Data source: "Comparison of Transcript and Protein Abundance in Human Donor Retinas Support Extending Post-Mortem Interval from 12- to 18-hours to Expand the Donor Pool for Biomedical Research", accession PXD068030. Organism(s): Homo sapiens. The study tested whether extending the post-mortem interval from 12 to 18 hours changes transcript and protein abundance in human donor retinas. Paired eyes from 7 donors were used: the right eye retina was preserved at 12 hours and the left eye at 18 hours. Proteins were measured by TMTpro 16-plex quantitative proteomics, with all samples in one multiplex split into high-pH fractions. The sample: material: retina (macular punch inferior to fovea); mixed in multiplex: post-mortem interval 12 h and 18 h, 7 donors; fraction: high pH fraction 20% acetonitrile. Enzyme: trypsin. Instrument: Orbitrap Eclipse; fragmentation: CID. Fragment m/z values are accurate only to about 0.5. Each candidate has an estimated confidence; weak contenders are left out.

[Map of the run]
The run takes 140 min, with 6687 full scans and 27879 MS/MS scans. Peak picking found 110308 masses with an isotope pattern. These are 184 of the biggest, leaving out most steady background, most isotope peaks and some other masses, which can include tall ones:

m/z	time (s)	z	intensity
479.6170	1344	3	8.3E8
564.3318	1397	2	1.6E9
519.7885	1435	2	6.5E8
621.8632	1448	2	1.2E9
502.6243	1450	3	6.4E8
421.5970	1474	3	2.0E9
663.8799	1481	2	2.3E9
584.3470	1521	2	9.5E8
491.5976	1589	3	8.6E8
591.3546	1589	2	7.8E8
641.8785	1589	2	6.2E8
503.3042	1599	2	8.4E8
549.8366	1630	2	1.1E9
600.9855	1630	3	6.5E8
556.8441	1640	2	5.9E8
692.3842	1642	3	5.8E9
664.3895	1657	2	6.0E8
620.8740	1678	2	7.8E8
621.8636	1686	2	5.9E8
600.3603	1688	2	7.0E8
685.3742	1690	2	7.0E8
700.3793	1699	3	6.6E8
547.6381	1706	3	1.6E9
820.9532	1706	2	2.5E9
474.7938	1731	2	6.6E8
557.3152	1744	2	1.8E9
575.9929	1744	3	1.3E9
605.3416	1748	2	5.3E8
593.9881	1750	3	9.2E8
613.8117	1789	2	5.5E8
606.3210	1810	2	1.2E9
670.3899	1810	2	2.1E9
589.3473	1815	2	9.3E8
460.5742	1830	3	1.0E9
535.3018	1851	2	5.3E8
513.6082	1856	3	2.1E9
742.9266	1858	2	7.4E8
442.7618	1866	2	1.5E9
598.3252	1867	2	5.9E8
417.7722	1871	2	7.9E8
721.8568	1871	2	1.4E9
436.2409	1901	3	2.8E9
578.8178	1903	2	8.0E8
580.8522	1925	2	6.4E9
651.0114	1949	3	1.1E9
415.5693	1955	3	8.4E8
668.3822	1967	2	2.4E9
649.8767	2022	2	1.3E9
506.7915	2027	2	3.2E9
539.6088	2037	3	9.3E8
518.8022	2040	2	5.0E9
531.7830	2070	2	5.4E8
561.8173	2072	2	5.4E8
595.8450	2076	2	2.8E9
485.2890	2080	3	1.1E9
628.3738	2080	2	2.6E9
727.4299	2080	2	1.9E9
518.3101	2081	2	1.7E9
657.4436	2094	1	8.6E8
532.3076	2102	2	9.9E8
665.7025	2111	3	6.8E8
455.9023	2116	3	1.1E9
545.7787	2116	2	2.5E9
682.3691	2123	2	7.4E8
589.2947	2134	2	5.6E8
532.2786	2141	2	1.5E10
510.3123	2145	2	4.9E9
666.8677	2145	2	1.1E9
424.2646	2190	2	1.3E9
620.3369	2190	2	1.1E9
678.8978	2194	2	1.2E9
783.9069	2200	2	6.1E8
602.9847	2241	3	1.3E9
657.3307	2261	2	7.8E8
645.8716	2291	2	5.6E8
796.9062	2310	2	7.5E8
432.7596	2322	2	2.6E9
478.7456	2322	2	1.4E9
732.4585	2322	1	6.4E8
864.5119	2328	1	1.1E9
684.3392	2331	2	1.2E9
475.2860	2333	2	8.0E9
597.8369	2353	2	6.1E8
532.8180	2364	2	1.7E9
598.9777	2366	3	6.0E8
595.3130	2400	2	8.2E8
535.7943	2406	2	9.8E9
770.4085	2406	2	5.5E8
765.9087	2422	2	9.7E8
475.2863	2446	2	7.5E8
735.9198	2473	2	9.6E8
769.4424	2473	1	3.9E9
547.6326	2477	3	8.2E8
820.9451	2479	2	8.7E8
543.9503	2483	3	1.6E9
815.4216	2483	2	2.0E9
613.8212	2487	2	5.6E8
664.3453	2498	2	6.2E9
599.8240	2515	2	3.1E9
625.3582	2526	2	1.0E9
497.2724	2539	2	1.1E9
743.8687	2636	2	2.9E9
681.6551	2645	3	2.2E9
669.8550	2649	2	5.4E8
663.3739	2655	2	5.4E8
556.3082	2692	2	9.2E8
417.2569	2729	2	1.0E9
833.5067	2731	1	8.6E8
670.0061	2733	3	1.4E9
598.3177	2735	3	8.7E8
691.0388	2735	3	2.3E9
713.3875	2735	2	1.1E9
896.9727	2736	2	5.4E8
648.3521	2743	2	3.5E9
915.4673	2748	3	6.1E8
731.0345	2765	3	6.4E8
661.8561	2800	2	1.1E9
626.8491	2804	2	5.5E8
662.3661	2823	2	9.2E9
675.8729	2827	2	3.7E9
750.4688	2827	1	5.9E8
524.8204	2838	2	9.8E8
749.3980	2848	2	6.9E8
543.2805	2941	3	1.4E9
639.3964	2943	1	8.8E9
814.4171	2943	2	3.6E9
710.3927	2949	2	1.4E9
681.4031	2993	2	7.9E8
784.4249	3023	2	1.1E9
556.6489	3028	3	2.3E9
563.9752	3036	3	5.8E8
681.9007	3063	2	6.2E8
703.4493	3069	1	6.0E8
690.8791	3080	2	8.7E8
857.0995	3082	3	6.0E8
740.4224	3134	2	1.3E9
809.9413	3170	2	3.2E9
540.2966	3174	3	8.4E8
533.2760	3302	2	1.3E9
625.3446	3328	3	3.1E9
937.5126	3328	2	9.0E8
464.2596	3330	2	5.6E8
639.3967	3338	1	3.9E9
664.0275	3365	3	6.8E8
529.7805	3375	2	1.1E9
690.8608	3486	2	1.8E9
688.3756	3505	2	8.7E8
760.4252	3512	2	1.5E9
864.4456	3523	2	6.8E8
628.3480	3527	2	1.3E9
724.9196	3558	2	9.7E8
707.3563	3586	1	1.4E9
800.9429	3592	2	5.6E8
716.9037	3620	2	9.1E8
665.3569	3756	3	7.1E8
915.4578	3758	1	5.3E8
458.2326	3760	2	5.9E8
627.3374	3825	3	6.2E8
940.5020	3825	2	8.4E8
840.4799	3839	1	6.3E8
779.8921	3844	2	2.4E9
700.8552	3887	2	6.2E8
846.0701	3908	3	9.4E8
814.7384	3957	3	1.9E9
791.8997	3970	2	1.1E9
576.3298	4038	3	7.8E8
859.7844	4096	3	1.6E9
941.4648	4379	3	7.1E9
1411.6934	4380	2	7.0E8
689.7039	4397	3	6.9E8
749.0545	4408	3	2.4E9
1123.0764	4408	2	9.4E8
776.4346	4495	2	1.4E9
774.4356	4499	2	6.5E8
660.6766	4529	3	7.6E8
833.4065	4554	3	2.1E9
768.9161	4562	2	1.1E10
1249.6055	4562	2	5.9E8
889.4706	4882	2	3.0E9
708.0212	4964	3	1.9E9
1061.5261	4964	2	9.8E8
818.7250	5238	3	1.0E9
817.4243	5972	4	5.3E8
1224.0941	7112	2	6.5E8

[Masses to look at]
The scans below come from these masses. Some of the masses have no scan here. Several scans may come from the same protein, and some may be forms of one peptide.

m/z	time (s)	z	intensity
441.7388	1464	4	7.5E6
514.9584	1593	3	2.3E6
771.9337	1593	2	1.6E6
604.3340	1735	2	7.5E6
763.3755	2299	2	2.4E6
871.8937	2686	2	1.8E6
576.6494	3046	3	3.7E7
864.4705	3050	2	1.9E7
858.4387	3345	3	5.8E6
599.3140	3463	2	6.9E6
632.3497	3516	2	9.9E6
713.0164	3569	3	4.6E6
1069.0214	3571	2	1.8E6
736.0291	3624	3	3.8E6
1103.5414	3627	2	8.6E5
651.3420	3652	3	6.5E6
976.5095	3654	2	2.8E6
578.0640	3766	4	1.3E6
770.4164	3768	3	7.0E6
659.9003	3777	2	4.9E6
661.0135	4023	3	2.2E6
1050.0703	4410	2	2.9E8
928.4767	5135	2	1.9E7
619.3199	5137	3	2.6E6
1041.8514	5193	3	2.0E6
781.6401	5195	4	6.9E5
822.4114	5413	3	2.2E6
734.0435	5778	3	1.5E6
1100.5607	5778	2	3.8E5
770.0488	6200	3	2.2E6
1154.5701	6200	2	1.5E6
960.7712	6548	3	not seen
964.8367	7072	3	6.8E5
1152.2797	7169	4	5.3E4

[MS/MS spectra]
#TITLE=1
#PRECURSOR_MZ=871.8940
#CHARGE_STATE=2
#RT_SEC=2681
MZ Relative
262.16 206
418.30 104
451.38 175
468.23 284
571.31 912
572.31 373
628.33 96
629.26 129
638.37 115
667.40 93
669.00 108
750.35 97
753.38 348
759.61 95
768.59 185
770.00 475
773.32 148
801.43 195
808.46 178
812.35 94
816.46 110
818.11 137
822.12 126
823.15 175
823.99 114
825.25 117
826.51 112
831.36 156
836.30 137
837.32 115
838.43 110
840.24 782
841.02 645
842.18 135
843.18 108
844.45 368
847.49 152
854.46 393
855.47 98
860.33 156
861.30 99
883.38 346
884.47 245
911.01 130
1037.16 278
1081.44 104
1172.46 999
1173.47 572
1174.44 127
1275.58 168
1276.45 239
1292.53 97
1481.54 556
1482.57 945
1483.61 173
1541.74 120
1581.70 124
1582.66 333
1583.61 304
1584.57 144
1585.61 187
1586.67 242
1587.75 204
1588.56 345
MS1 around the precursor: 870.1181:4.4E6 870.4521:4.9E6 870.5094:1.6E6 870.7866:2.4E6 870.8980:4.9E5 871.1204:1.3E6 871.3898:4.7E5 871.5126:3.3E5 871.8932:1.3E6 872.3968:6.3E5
Assigned peaks: y_2 = 262.16, y_5 = 571.31, y_7 = 860.33, y_10 = 1275.58, y_10^2+ = 638.37, b_1 = 468.23, b_4 = 883.38, b_6 = 1172.46, b_9 = 1481.54, b_3-H2O = 750.35, y_5 isotope = 572.31, y_7 isotope = 861.30, b_4 isotope = 884.47, b_6 isotope = 1173.47
Leading candidate: (+304.21)-YWNDC(+57.02)EPPDSR (confidence 0.95)

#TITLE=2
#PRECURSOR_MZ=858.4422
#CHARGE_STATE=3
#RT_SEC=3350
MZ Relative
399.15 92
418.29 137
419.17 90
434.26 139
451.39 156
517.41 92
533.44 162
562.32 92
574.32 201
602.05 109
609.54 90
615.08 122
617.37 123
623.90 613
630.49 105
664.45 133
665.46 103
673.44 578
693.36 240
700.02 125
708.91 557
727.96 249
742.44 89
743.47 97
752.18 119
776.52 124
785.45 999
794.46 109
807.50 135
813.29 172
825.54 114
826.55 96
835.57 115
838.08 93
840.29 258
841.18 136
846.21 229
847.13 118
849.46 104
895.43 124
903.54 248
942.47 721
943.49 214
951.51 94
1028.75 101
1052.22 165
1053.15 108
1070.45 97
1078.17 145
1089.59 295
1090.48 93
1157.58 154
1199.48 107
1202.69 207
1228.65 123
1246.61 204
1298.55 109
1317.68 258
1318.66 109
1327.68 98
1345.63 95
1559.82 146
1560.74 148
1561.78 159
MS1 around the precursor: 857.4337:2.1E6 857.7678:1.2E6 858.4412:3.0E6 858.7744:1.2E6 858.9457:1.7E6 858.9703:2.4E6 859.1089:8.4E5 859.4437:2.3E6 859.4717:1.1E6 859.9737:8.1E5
Assigned peaks: y_5 = 617.37, y_8 = 942.47, y_9 = 1070.45, y_10 = 1157.58, y_11 = 1228.65, y_11^2+ = 615.08, y_12 = 1327.68, y_14^2+ = 742.44, b_2 = 562.32, b_9 = 1246.61, b_9^2+ = 623.90, b_10 = 1345.63, b_10^2+ = 673.44, b_11^2+ = 708.91, b_17^2+ = 1028.75, b_18^2+ = 1078.17, b_11-H2O^2+ = 700.02, b_12-H2O^2+ = 743.47, b_13-H2O^2+ = 807.50, y_12^2+ or b_10-H2O^2+ = 664.45, y_8 isotope = 943.49
Leading candidate: (+304.21)-AWGNNQDGVVASQPAR(+0.98)VVDER (confidence 0.90)

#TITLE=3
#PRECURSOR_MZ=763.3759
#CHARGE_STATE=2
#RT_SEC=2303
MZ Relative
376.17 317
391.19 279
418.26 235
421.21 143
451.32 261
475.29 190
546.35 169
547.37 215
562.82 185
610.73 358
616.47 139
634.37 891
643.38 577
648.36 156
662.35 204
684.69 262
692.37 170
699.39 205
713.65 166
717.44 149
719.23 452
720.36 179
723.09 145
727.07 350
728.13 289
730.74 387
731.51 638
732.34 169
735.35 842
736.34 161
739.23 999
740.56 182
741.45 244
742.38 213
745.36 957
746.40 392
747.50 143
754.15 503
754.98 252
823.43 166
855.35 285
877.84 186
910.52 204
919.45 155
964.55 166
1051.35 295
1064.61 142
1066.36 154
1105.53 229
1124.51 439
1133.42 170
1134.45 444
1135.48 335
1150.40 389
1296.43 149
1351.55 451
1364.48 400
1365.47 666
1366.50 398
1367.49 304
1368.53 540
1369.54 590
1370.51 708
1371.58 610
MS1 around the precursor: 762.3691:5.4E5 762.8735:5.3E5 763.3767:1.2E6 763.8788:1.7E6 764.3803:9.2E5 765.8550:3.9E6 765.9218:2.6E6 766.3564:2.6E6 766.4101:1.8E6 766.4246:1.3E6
Assigned peaks: y_3 = 421.21, y_6 = 735.35, y_9 = 1051.35, y_10 = 1150.40, b_1 = 376.17, b_2 = 475.29, b_3 = 546.35, b_6 = 919.45, b_8 = 1105.53, b_10 = 1351.55, y_10-NH3 = 1133.42, b_4-NH3 = 643.38, precursor-H2O^2+ = 754.15, y_6 isotope = 736.34
Leading candidate: (+304.21)-AVANMQGEMDR (confidence 0.99)

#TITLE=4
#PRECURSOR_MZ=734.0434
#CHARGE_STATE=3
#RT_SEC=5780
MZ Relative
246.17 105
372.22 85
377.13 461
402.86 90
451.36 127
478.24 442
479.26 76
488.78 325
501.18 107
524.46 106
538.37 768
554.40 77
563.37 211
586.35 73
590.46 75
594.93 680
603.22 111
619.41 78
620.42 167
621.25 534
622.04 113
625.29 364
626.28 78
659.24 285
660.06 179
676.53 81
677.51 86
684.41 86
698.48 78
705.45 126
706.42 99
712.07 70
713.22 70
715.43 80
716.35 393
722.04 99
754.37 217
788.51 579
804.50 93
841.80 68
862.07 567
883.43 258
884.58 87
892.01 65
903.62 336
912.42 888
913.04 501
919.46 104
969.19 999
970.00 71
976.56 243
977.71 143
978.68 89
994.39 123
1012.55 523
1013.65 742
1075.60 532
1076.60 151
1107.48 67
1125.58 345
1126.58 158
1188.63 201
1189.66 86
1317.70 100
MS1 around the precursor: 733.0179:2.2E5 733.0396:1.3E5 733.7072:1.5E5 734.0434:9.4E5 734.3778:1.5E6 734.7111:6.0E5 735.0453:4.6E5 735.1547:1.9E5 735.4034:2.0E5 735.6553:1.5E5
Assigned peaks: y_2 = 246.17, y_3 = 377.13, y_4 = 478.24, y_5 = 625.29, y_6 = 754.37, y_7 = 883.43, y_8 = 1012.55, y_9 = 1125.58, y_9^2+ = 563.37, y_15^2+ = 841.80, b_3 = 590.46, b_4 = 705.45, b_5 = 804.50, b_5^2+ = 402.86, b_6 = 919.46, b_7 = 976.56, b_7^2+ = 488.78, b_8 = 1075.60, b_8^2+ = 538.37, b_9 = 1188.63, b_9^2+ = 594.93, b_10 = 1317.70, b_10^2+ = 659.24, b_12^2+ = 788.51, b_13^2+ = 862.07, b_14^2+ = 912.42, b_16^2+ = 1013.65, y_9-H2O = 1107.48, y_9-H2O^2+ = 554.40, b_14-H2O^2+ = 903.62, b_15-H2O^2+ = 969.19, y_4 isotope = 479.26, y_5 isotope = 626.28, y_7 isotope = 884.58, b_7 isotope = 977.71, b_8 isotope = 1076.60, y_9 isotope = 1126.58, b_9 isotope = 1189.66
Leading candidate: (+304.21)-TLADVN(+0.98)GVIEEEFTMAR (confidence 0.98)

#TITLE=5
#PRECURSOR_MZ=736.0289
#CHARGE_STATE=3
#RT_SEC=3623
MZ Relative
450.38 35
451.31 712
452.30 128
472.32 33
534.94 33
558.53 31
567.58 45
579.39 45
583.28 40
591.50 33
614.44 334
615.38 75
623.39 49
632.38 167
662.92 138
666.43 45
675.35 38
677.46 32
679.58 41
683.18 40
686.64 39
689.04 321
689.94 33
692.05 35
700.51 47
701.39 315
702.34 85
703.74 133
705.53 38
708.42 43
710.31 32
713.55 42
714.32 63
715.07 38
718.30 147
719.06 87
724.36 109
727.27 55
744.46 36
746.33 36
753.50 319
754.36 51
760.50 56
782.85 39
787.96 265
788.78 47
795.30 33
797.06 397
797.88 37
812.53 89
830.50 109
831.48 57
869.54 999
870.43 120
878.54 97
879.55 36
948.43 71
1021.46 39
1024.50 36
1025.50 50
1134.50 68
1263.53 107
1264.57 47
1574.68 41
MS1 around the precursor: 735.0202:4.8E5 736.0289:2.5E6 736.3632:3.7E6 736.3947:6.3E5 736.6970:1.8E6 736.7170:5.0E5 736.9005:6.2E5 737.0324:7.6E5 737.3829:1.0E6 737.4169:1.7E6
Assigned peaks: y_1 = 451.31, y_2 = 614.44, y_3 = 701.39, y_4 = 830.50, y_5^2+ = 472.32, y_11^2+ = 812.53, b_2 = 583.28, b_3 = 746.33, b_5 = 948.43, b_7 = 1134.50, b_8 = 1263.53, b_8^2+ = 632.38, b_9^2+ = 689.04, b_10^2+ = 753.50, b_11^2+ = 797.06, b_12^2+ = 878.54, b_8-H2O^2+ = 623.39, b_10-H2O^2+ = 744.46, b_11-H2O = 1574.68, b_11-H2O^2+ = 787.96, b_12-H2O^2+ = 869.54, a_3 = 718.30, y_1 isotope = 452.30, y_2 isotope = 615.38, y_3 isotope = 702.34, y_4 isotope = 831.48, b_8 isotope = 1264.57
Leading candidate: (+304.21)-YDYN(+0.98)SGEELESYK(+304.21) (confidence 0.95)

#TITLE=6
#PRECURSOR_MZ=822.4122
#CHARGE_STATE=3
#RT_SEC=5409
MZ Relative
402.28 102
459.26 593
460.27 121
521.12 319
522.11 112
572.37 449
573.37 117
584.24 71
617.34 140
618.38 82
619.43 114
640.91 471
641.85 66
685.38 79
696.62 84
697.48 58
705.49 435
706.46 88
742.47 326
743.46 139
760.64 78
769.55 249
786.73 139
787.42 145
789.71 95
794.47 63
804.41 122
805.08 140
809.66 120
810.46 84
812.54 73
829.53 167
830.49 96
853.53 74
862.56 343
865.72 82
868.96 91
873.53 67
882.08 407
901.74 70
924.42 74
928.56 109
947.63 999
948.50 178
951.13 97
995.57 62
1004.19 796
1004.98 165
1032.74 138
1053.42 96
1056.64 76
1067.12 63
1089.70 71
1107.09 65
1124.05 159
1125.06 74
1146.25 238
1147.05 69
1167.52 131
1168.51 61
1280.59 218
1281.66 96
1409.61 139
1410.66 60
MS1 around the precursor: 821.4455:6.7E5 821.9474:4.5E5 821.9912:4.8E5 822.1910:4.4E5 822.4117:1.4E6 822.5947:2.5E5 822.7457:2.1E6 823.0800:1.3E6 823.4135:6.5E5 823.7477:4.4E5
Assigned peaks: y_3 = 402.28, y_4 = 459.26, y_5 = 572.37, y_6 = 685.38, y_7 = 742.47, y_8 = 829.53, y_9 = 928.56, y_10 = 1056.64, b_5 = 924.42, b_6 = 1053.42, b_7 = 1167.52, b_8 = 1280.59, b_9 = 1409.61, b_9^2+ = 705.49, b_10^2+ = 769.55, b_12^2+ = 862.56, b_14^2+ = 947.63, b_15^2+ = 1004.19, b_16^2+ = 1032.74, b_17^2+ = 1089.70, b_18^2+ = 1146.25, y_8-NH3 = 812.54, b_12-H2O^2+ = 853.53, b_13-H2O^2+ = 882.08, b_8^2+ or y_12-H2O^2+ = 640.91, y_4 isotope = 460.27, y_5 isotope = 573.37, y_7 isotope = 743.46, y_8 isotope = 830.49, b_7 isotope = 1168.51, b_8 isotope = 1281.66, b_9 isotope = 1410.66
Leading candidate: (+304.21)-EN(+0.98)EMDENLEQVSGIIGNLR (confidence 0.90)

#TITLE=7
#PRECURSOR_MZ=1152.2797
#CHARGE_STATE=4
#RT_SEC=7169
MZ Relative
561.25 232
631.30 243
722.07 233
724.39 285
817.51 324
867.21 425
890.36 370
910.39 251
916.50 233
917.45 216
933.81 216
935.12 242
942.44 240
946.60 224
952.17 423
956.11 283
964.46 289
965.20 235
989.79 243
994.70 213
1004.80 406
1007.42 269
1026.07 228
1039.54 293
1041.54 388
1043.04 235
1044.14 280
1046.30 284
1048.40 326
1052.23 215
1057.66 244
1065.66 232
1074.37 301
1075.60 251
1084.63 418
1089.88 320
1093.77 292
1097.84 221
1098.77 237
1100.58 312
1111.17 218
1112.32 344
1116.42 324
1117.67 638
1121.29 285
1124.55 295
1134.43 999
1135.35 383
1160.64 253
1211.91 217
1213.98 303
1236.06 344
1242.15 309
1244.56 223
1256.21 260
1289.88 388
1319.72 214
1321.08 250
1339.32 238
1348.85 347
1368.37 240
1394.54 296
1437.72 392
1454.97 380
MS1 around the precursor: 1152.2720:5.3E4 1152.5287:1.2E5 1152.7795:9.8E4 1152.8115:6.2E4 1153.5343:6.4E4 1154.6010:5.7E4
Assigned peaks: y_5 = 561.25, y_6 = 724.39, y_8 = 1041.54, y_9 = 1098.77, y_16^2+ = 956.11, y_22^2+ = 1256.21, b_5 = 916.50, b_20^2+ = 1242.15, b_24^2+ = 1454.97, b_21-H2O^2+ = 1289.88, b_22-H2O^2+ = 1339.32
Leading candidate: (+304.21)-AVYDYSAADEDEVSFQDGDTIVNVQQIDDGWMYGTVER as its M+1 isotope (confidence 0.90)

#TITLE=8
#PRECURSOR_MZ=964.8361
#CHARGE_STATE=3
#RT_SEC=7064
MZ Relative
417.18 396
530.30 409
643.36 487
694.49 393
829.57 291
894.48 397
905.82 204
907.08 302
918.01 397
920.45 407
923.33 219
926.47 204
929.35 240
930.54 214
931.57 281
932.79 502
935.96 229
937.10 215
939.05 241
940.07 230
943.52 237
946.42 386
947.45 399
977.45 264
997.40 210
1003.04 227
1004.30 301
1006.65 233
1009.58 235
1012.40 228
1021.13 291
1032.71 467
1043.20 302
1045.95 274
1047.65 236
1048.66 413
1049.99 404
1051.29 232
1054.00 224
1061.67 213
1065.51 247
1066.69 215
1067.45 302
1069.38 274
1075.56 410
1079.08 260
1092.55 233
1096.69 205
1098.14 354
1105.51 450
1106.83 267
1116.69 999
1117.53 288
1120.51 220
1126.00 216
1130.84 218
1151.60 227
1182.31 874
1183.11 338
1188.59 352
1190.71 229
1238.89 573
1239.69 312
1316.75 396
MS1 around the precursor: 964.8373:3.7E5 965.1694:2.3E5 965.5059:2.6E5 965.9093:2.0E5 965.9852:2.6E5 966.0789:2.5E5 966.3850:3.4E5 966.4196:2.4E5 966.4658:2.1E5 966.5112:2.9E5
Assigned peaks: y_3 = 417.18, y_4 = 530.30, y_5 = 643.36, y_7 = 829.57, y_9 = 1105.51, y_20^2+ = 1116.69, b_6 = 946.42, b_7 = 1075.56, b_8 = 1188.59, b_9 = 1316.75, b_14^2+ = 894.48, b_16^2+ = 1032.71, b_18^2+ = 1126.00, b_19^2+ = 1182.31, b_20^2+ = 1238.89
Leading candidate: (+304.21)-EVQDGIELQAGDEVEFSVILNQR (confidence 0.90)

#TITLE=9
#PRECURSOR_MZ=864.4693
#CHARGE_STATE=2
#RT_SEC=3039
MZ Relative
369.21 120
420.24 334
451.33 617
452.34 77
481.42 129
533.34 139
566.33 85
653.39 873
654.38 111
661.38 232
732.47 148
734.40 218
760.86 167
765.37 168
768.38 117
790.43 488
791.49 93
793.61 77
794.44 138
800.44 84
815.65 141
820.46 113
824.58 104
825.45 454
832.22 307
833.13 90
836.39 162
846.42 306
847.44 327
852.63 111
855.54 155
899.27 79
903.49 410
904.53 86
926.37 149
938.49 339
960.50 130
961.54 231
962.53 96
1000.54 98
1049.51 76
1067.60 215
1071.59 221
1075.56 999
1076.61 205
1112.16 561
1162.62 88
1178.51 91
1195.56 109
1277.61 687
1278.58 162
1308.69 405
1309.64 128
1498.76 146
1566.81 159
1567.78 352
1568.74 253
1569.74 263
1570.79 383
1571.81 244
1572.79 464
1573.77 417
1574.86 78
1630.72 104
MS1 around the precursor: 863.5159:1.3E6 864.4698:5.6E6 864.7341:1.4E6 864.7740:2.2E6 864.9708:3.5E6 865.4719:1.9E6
Assigned peaks: y_1 = 451.33, y_2 = 566.33, y_3 = 653.39, y_4 = 768.38, y_5 = 825.45, y_6 = 938.49, y_7 = 1067.60, y_8 = 1195.56, y_9 = 1308.69, b_1 = 420.24, b_2 = 533.34, b_3 = 661.38, b_4 = 790.43, b_5 = 903.49, b_6 = 960.50, b_7 = 1075.56, b_8 = 1162.62, b_9 = 1277.61, y_7-H2O = 1049.51, y_8-NH3 = 1178.51, precursor-H2O^2+ = 855.54, y_1 isotope = 452.34, y_3 isotope = 654.38, b_4 isotope = 791.49, b_5 isotope = 904.53, b_7 isotope = 1076.61, b_9 isotope = 1278.58, y_9 isotope = 1309.64
Leading candidate: (+304.21)-DLQELGDSDK(+304.21) (confidence 0.99)

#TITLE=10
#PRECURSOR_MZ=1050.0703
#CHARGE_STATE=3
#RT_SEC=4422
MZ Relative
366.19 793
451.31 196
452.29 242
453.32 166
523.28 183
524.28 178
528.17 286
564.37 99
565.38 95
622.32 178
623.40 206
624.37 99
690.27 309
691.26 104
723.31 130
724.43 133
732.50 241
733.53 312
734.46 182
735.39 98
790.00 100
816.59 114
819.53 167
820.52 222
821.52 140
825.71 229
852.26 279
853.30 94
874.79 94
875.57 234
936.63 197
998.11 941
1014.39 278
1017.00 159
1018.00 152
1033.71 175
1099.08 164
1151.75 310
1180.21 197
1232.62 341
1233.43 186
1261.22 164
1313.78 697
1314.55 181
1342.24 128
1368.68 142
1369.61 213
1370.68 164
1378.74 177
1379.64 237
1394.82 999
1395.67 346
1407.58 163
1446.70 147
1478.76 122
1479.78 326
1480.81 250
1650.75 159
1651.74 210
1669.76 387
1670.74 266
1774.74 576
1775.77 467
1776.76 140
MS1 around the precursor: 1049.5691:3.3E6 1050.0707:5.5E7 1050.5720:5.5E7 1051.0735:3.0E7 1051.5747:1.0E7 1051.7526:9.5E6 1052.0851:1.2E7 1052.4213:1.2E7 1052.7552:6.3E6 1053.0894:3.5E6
Assigned peaks: no ion series assigned
Leading candidate: no peptide assigned

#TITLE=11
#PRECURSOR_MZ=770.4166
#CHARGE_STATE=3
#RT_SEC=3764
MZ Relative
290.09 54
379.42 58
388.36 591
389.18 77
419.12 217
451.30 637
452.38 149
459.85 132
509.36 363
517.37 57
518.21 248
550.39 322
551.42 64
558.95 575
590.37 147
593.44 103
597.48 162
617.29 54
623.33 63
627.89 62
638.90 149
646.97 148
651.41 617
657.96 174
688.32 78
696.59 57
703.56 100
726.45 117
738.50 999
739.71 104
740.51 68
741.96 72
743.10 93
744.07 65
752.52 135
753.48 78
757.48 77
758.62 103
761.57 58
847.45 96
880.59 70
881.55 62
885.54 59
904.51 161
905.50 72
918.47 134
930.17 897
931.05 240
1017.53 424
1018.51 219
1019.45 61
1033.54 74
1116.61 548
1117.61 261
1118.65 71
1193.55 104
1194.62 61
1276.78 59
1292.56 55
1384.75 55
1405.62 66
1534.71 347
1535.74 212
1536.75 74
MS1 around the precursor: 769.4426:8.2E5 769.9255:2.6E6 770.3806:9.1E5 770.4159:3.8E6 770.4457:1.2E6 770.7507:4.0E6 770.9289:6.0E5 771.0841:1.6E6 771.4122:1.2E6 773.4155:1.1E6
Assigned peaks: y_1 = 451.30, y_2 = 550.39, y_4^2+ = 388.36, y_5 = 904.51, y_6 = 1033.54, y_6^2+ = 517.37, y_7 = 1193.55, y_7^2+ = 597.48, y_8 = 1292.56, y_8^2+ = 646.97, y_9^2+ = 696.59, b_5 = 847.45, b_6 = 918.47, b_6^2+ = 459.85, b_7 = 1017.53, b_7^2+ = 509.36, b_8 = 1116.61, b_8^2+ = 558.95, b_9 = 1276.78, b_9^2+ = 638.90, b_10 = 1405.62, b_10^2+ = 703.56, b_11 = 1534.71, b_13^2+ = 880.59, b_14^2+ = 930.17, y_4-H2O = 757.48, y_1 isotope = 452.38, y_2 isotope = 551.42, y_5 isotope = 905.50, b_7 isotope = 1018.51, b_8 isotope = 1117.61, y_7 isotope = 1194.62, b_11 isotope = 1535.74
Leading candidate: (+304.21)-GENLEAVVC(+57.02)EEPQVK(+304.21) (confidence 0.99)

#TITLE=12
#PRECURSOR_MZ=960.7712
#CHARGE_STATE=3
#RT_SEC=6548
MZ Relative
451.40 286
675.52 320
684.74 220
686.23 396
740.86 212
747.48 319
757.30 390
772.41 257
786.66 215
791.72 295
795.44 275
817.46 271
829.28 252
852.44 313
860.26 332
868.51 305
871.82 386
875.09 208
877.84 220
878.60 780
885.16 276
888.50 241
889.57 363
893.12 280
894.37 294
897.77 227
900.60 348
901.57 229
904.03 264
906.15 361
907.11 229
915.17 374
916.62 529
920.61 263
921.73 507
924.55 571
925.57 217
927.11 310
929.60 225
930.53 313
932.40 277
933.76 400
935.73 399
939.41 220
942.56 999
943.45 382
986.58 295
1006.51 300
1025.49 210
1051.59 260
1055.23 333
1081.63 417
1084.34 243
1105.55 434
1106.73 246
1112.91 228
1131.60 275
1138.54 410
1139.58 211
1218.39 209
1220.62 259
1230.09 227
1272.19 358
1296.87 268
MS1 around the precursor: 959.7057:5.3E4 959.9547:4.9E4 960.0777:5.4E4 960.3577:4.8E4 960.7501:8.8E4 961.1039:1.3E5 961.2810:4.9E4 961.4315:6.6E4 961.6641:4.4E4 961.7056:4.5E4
Assigned peaks: y_7 = 817.46, y_9 = 1051.59, y_10 = 1138.54, y_15^2+ = 888.50, b_4 = 747.48, b_6 = 1006.51, b_7 = 1105.55, b_8 = 1220.62, b_12^2+ = 871.82, b_7 isotope = 1106.73, y_10 isotope = 1139.58
Leading candidate: (+304.21)-DVLDC(+57.02)VVDEMDFSSM(+15.99)DLDDALR (confidence 0.90)

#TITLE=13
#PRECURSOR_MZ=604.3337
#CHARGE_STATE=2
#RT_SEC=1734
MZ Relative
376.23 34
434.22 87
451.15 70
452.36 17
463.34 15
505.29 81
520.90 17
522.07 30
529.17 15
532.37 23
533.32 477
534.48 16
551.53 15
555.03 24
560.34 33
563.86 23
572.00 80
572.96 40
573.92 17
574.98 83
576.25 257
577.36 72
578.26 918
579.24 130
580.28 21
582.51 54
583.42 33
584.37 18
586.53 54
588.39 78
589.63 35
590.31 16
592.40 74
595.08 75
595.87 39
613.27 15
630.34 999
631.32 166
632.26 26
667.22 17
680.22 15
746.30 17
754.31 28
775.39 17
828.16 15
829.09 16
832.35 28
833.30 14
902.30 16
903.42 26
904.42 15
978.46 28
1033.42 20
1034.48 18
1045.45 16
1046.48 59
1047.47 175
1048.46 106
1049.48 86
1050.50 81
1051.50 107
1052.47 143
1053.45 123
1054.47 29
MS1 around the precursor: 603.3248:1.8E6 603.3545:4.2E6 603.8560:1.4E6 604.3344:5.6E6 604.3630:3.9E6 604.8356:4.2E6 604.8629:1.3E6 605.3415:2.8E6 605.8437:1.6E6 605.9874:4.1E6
Assigned peaks: y_5 = 533.32, y_6 = 630.34, y_8 = 832.35, b_1 = 376.23, b_3 = 578.26, b_8 = 1033.42, b_3-H2O = 560.34, y_5 isotope = 534.48, b_3 isotope = 579.24, y_6 isotope = 631.32
Leading candidate: (+304.21)-ASDPASSLR (confidence 0.99)

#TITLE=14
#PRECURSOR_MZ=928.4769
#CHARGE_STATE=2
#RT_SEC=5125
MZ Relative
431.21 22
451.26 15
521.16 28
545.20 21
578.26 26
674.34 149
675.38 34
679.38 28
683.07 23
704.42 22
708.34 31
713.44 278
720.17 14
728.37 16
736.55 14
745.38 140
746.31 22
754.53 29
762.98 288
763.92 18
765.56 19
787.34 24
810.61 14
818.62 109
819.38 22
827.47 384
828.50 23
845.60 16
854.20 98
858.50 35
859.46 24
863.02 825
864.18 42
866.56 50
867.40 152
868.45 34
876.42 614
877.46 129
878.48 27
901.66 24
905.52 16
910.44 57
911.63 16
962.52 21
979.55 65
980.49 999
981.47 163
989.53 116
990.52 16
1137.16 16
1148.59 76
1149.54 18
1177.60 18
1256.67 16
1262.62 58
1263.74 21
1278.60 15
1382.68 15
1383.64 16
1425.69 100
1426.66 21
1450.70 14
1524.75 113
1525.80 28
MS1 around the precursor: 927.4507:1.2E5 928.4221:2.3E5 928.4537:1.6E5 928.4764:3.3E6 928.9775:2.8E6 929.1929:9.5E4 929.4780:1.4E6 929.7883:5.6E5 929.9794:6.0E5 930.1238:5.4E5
Assigned peaks: y_4 = 431.21, y_8 = 876.42, y_9 = 989.53, b_3 = 578.26, b_4 = 679.38, b_6 = 867.40, b_7 = 980.49, b_9 = 1148.59, b_10 = 1262.62, b_11 = 1425.69, b_12 = 1524.75, y_8-H2O = 858.50, b_7-H2O = 962.52, b_6 isotope = 868.45, y_8 isotope = 877.46, b_7 isotope = 981.47, y_9 isotope = 990.52, b_9 isotope = 1149.54, b_10 isotope = 1263.74, b_11 isotope = 1426.66, b_12 isotope = 1525.80
Leading candidate: (+304.21)-TGDTGMLPANYVEAI (confidence 0.99)

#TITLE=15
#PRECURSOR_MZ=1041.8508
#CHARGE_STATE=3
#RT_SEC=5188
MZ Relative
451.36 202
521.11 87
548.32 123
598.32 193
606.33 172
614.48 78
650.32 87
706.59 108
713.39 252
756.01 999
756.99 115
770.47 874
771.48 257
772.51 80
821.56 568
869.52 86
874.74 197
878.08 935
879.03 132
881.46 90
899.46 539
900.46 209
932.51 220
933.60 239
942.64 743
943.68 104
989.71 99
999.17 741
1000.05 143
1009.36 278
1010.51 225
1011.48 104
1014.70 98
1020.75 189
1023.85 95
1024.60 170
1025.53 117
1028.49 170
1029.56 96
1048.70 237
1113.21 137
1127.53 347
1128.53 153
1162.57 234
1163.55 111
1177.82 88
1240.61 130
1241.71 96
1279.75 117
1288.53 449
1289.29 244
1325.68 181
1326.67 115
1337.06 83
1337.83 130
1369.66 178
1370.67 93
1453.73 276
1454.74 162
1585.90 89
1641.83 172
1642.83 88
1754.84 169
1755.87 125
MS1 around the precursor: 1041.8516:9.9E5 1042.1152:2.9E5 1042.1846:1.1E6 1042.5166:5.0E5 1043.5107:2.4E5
Assigned peaks: y_1 = 451.36, y_2 = 598.32, y_3 = 713.39, y_4 = 770.47, y_5 = 899.46, y_6 = 1028.49, y_7 = 1127.53, y_8 = 1240.61, y_9 = 1369.66, b_3 = 606.33, b_6 = 932.51, b_8 = 1162.57, b_9 = 1325.68, b_10 = 1453.73, b_11^2+ = 756.01, b_12 = 1641.83, b_12^2+ = 821.56, b_13 = 1754.84, b_13^2+ = 878.08, b_14^2+ = 942.64, b_15^2+ = 999.17, b_16^2+ = 1048.70, b_17^2+ = 1113.21, b_18^2+ = 1177.82, b_21^2+ = 1337.06, y_5-H2O = 881.46, b_14-H2O^2+ = 933.60, y_4 isotope = 771.48, y_5 isotope = 900.46, y_6 isotope = 1029.56, y_7 isotope = 1128.53, b_8 isotope = 1163.55, y_8 isotope = 1241.71, b_9 isotope = 1326.67, y_9 isotope = 1370.67, b_10 isotope = 1454.74, b_12 isotope = 1642.83, b_13 isotope = 1755.87
Leading candidate: (+304.21)-SVDPTQTEYQGMIEIVEEGDM(+15.99)K(+304.21) (confidence 0.99)

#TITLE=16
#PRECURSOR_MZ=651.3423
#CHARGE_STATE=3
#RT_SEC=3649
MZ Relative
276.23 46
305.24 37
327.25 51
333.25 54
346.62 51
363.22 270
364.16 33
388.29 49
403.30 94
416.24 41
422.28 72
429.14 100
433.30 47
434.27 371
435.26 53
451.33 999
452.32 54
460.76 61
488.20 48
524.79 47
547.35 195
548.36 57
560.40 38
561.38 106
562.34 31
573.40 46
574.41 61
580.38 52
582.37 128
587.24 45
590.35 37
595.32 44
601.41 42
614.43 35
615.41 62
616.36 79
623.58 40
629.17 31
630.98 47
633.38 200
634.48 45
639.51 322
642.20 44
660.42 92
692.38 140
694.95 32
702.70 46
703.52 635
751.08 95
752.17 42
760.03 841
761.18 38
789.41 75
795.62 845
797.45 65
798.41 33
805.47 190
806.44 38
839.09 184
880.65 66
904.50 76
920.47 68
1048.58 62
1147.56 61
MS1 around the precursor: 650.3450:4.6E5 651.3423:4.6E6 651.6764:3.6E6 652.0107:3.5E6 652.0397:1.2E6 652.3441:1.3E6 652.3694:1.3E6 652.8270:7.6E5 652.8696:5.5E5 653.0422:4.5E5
Assigned peaks: y_2 = 276.23, y_3 = 363.22, y_4 = 434.27, y_5 = 547.35, y_6 = 660.42, y_7 = 789.41, y_8 = 904.50, y_10 = 1147.56, y_10^2+ = 574.41, y_11^2+ = 630.98, b_1 = 433.30, b_2 = 561.38, b_3 = 692.38, b_4 = 805.47, b_4^2+ = 403.30, b_5 = 920.47, b_6 = 1048.58, b_7^2+ = 582.37, b_9^2+ = 703.52, b_10^2+ = 760.03, b_11^2+ = 795.62, b_12^2+ = 839.09, y_4-H2O = 416.24, b_10-H2O^2+ = 751.08, y_3 isotope = 364.16, y_4 isotope = 435.26, y_5 isotope = 548.36, b_2 isotope = 562.34, b_4 isotope = 806.44
Leading candidate: (+304.21)-QQMLDQDELLASTR (confidence 0.99)

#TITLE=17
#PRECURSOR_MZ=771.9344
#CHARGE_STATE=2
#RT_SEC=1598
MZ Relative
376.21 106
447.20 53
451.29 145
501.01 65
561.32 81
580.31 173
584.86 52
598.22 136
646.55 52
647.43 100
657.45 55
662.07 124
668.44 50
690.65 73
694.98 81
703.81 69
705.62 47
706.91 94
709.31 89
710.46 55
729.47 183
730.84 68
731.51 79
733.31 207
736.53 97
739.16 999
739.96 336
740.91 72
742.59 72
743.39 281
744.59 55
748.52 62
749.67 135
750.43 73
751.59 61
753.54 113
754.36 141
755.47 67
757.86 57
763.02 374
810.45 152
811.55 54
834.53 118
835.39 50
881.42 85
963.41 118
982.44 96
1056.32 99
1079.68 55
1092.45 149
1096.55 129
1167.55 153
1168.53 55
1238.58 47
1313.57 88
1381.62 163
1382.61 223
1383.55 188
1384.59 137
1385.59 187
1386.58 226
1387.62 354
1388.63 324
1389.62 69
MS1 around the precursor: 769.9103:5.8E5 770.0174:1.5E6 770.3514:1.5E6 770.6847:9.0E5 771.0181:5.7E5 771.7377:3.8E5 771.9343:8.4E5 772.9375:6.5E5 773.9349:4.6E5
Assigned peaks: y_1 = 451.29, y_2 = 580.31, y_3 = 709.31, y_4 = 810.45, y_5 = 881.42, y_6 = 982.44, y_7 = 1096.55, y_8 = 1167.55, b_1 = 376.21, b_2 = 447.20, b_3 = 561.32, b_5 = 733.31, b_6 = 834.53, b_7 = 963.41, b_8 = 1092.45, precursor-H2O^2+ = 763.02, y_4 isotope = 811.55, b_6 isotope = 835.39, y_8 isotope = 1168.53
Leading candidate: (+304.21)-AANTATEEK(+304.21) (confidence 0.99)

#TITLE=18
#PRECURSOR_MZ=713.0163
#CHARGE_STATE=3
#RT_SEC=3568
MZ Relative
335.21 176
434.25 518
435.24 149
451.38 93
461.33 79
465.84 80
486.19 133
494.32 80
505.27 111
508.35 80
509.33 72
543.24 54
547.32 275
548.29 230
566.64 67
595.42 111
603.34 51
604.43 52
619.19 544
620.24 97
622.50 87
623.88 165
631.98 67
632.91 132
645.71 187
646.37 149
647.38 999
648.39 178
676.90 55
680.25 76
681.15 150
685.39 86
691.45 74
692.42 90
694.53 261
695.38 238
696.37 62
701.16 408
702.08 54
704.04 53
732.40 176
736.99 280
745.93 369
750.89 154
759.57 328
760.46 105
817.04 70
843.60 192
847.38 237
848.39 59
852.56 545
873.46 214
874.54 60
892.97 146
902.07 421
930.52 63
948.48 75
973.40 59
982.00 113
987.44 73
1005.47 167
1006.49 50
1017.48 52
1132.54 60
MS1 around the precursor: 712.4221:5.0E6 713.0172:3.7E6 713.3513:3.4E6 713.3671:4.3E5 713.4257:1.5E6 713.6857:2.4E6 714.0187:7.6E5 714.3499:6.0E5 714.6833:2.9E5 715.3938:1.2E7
Assigned peaks: y_2 = 335.21, y_3 = 434.25, y_4 = 505.27, y_5 = 619.19, y_6 = 732.40, y_7 = 847.38, y_8 = 948.48, y_9 = 1005.47, y_11^2+ = 604.43, y_12^2+ = 632.91, y_14^2+ = 745.93, b_2 = 461.33, b_3 = 647.38, b_5 = 873.46, b_6 = 930.52, b_7 = 1017.48, b_8 = 1132.54, b_10^2+ = 645.71, b_12^2+ = 759.57, b_13^2+ = 817.04, b_14^2+ = 852.56, b_15^2+ = 902.07, b_16^2+ = 982.00, y_9-H2O = 987.44, y_9-H2O^2+ = 494.32, y_12-H2O^2+ = 623.88, y_14-H2O^2+ = 736.99, b_11-H2O^2+ = 694.53, b_12-H2O^2+ = 750.89, b_14-H2O^2+ = 843.60, b_15-H2O^2+ = 892.97, y_8-H2O^2+ or b_6^2+ = 465.84, b_9^2+ or y_11-H2O^2+ = 595.42, y_3 isotope = 435.24, y_5 isotope = 620.24, b_3 isotope = 648.39, y_7 isotope = 848.39, b_5 isotope = 874.54, y_9 isotope = 1006.49
Leading candidate: (+304.21)-GVWPEGSDGTDINAVC(+57.02)R (confidence 0.99)

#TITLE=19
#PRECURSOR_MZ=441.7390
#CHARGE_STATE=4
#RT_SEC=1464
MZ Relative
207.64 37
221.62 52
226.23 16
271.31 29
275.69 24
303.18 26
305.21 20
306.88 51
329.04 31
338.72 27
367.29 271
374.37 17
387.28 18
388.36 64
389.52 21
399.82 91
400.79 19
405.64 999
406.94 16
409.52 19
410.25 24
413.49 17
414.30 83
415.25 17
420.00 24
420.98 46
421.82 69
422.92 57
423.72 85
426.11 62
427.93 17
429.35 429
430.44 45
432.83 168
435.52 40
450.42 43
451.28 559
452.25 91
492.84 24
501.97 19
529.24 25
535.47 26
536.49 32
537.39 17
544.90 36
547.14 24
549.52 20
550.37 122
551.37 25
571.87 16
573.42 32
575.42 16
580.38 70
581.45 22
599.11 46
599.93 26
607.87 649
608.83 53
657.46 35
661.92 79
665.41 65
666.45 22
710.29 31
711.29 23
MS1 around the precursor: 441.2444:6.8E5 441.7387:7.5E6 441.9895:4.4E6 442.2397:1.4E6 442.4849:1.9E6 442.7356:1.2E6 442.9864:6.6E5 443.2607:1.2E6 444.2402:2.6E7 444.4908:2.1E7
Assigned peaks: y_1 = 451.28, y_3 = 665.41, b_8^2+ = 607.87, b_8^3+ = 405.64, a_1 = 414.30, b_4^2+ or b_7^3+ = 367.29, y_2 or b_7^2+ = 550.37, y_1 isotope = 452.25, y_3 isotope = 666.45
Leading candidate: (+304.21)-HYAGHNDDVK(+304.21) (confidence 0.99)

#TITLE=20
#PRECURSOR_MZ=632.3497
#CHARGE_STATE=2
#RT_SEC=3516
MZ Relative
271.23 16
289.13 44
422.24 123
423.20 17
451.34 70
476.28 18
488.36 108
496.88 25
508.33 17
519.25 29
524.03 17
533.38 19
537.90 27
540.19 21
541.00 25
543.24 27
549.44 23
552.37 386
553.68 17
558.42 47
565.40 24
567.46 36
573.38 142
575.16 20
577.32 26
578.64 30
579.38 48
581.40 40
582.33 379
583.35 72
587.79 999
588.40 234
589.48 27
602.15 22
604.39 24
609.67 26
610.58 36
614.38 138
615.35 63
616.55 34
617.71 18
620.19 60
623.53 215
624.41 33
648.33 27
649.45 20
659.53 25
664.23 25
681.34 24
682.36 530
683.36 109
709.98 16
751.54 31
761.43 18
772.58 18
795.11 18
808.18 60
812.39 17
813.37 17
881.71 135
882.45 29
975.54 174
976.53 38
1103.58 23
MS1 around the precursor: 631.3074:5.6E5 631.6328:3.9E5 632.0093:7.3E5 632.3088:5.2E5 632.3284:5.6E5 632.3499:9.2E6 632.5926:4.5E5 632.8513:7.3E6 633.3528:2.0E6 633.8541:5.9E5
Assigned peaks: y_3 = 289.13, y_6 = 582.33, y_7 = 683.36, b_2 = 581.40, b_3 = 682.36, b_6 = 975.54, b_7 = 1103.58, b_4-H2O = 761.43, precursor-H2O^2+ = 623.53, y_6 isotope = 583.35, b_6 isotope = 976.53
Leading candidate: (+304.21)-EFTPPVQAA (confidence 0.98)

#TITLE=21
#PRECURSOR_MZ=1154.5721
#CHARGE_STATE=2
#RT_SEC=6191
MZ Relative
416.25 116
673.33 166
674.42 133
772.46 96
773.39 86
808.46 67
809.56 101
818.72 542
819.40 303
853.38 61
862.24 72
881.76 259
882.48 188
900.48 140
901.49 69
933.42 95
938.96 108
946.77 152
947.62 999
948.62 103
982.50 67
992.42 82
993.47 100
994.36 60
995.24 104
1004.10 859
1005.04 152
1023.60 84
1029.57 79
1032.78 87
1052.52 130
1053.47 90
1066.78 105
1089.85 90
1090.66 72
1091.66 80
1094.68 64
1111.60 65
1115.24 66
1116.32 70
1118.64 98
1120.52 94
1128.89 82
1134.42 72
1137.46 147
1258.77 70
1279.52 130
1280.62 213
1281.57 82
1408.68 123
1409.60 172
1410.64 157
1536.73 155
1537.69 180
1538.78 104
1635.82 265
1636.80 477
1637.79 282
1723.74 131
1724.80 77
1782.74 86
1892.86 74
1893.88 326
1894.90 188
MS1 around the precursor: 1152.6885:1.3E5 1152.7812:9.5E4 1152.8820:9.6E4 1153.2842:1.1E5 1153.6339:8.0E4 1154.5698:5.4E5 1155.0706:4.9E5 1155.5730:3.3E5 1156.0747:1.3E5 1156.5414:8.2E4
Assigned peaks: y_4 = 416.25, y_7 = 673.33, y_8 = 772.46, y_9 = 900.48, y_10 = 1029.57, b_4 = 808.46, b_6 = 1052.52, b_8 = 1279.52, b_9 = 1408.68, b_10 = 1536.73, b_11 = 1635.82, b_14 = 1892.86, y_9-H2O = 882.48, y_9 isotope = 901.49, b_6 isotope = 1053.47, b_10 isotope = 1537.69
Leading candidate: (+304.21)-ENEMDENLEQVSGIIGNL (confidence 0.90)

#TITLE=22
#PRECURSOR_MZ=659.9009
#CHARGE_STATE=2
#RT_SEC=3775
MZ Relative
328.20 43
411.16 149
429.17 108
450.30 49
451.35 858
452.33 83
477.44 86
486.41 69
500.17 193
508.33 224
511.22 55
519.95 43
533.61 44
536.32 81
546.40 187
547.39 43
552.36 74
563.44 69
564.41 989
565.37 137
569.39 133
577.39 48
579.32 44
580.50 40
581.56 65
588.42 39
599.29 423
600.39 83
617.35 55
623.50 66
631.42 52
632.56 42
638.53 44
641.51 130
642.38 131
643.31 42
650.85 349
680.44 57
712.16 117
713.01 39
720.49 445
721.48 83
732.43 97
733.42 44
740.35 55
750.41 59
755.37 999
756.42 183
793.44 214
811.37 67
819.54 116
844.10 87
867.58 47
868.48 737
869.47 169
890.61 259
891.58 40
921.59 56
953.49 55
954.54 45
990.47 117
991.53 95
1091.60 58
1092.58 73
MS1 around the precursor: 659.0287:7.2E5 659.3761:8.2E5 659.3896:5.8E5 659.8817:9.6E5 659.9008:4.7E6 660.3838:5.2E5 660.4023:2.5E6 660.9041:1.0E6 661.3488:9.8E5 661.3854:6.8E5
Assigned peaks: y_1 = 451.35, y_7 = 1092.58, b_5 = 508.33, b_6 = 565.37, y_5 or b_8 = 868.48, precursor-H2O^2+ = 650.85, y_1 isotope = 452.33
Leading candidate: ILSHGGFRK(+304.21) (confidence 0.98)

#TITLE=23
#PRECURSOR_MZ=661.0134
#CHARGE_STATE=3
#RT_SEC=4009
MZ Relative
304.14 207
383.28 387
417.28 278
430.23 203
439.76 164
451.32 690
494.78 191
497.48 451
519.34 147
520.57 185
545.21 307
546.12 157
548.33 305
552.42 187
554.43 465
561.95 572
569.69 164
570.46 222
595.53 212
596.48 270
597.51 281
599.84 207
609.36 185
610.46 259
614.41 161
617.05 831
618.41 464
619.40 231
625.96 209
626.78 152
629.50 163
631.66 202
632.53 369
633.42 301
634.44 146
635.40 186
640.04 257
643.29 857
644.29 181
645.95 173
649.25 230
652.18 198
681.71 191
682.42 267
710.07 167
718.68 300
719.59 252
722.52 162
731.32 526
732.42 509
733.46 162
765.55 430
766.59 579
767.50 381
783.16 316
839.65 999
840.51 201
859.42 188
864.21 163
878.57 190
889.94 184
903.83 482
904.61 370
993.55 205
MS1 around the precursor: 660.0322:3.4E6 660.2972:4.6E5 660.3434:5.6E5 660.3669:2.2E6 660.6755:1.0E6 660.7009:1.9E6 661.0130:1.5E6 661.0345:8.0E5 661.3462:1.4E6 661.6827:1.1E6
Assigned peaks: y_2 = 304.14, y_3 = 417.28, y_4 = 545.21, y_6 = 731.32, y_7 = 859.42, y_7^2+ = 430.23, y_8^2+ = 494.78, y_9^2+ = 552.42, y_11^2+ = 682.42, b_2 = 519.34, b_3 = 618.41, b_4 = 765.55, b_5 = 878.57, b_6 = 993.55, b_7^2+ = 561.95, b_8^2+ = 625.96, b_10^2+ = 718.68, b_11^2+ = 783.16, b_12^2+ = 839.65, b_13^2+ = 903.83, b_8-H2O^2+ = 617.05, b_3 isotope = 619.40
Leading candidate: (+304.21)-TLVM(+15.99)LDEQGEQLER (confidence 0.99)

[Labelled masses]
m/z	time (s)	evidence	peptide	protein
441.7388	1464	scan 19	(+304.21)-HYAGHNDDVK(+304.21)	EML1
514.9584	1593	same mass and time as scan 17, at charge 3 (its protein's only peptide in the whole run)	(+304.21)-AANTATEEK(+304.21)	AHCTF1 (rests on one peptide)
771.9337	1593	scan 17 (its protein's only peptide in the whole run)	(+304.21)-AANTATEEK(+304.21)	AHCTF1 (rests on one peptide)
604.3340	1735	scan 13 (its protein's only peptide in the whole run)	(+304.21)-ASDPASSLR	REPS1 (rests on one peptide)
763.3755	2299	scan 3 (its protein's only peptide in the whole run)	(+304.21)-AVANMQGEMDR	ZMYND11 (rests on one peptide)
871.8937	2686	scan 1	(+304.21)-YWNDC(+57.02)EPPDSR	HRG
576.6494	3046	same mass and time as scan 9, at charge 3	(+304.21)-DLQELGDSDK(+304.21)	L1CAM
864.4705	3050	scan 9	(+304.21)-DLQELGDSDK(+304.21)	L1CAM
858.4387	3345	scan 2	(+304.21)-AWGNNQDGVVASQPAR(+0.98)VVDER	SNAP25
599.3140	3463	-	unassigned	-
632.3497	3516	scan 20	(+304.21)-EFTPPVQAA	HBB (or a close relative)
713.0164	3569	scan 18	(+304.21)-GVWPEGSDGTDINAVC(+57.02)R	EML1
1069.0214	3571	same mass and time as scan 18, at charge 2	(+304.21)-GVWPEGSDGTDINAVC(+57.02)R	EML1
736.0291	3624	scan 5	(+304.21)-YDYN(+0.98)SGEELESYK(+304.21)	STRAP
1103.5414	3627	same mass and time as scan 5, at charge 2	(+304.21)-YDYN(+0.98)SGEELESYK(+304.21)	STRAP
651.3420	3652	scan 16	(+304.21)-QQMLDQDELLASTR	KIF5C
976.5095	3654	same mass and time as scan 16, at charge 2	(+304.21)-QQMLDQDELLASTR	KIF5C
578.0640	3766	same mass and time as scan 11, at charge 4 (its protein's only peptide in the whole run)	(+304.21)-GENLEAVVC(+57.02)EEPQVK(+304.21)	CD99L2 (rests on one peptide)
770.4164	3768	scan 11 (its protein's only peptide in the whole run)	(+304.21)-GENLEAVVC(+57.02)EEPQVK(+304.21)	CD99L2 (rests on one peptide)
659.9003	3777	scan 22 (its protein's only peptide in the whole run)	ILSHGGFRK(+304.21)	ILF2 (rests on one peptide)
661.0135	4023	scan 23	(+304.21)-TLVM(+15.99)LDEQGEQLER	SNAP25
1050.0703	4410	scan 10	unassigned	-
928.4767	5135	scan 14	(+304.21)-TGDTGMLPANYVEAI	LASP1
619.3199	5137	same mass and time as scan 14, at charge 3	(+304.21)-TGDTGMLPANYVEAI	LASP1
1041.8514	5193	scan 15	(+304.21)-SVDPTQTEYQGMIEIVEEGDM(+15.99)K(+304.21)	CSDE1
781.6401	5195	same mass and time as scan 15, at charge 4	(+304.21)-SVDPTQTEYQGMIEIVEEGDM(+15.99)K(+304.21)	CSDE1
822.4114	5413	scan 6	(+304.21)-EN(+0.98)EMDENLEQVSGIIGNLR	SNAP25
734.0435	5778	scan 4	(+304.21)-TLADVN(+0.98)GVIEEEFTMAR	KIF5C
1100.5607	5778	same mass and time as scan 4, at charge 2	(+304.21)-TLADVN(+0.98)GVIEEEFTMAR	KIF5C
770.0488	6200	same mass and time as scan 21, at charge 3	(+304.21)-ENEMDENLEQVSGIIGNL	SNAP25
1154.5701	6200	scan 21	(+304.21)-ENEMDENLEQVSGIIGNL	SNAP25
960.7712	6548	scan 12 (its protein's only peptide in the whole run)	(+304.21)-DVLDC(+57.02)VVDEMDFSSM(+15.99)DLDDALR	IQSEC2 (rests on one peptide)
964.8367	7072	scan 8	(+304.21)-EVQDGIELQAGDEVEFSVILNQR	CSDE1
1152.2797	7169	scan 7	(+304.21)-AVYDYSAADEDEVSFQDGDTIVNVQQIDDGWMYGTVER as its M+1 isotope	LASP1

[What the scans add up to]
- Scans 2, 6, 21 and 23: 4 peptides of Synaptosomal-associated protein 25 (SNAP25, P60880). These scans cover residues 46-59, 104-124 and 143-161 of its 206 residues.
- Scans 4 and 16: 2 peptides of Kinesin heavy chain isoform 5C (KIF5C, O60282). These scans cover residues 447-460 and 572-588 of its 957 residues.
- Scans 7 and 14: 2 peptides of LIM and SH3 domain protein 1 (LASP1, Q14847). These scans cover residues 209-261 of its 261 residues.
- Scans 8 and 15: 2 peptides of Cold shock domain-containing protein E1 (CSDE1, O75534). These scans cover residues 607-628 and 704-726 of its 798 residues.
- Scans 18 and 19: 2 peptides of Echinoderm microtubule-associated protein-like 1 (EML1, O00423). These scans cover residues 266-275 and 731-747 of its 815 residues.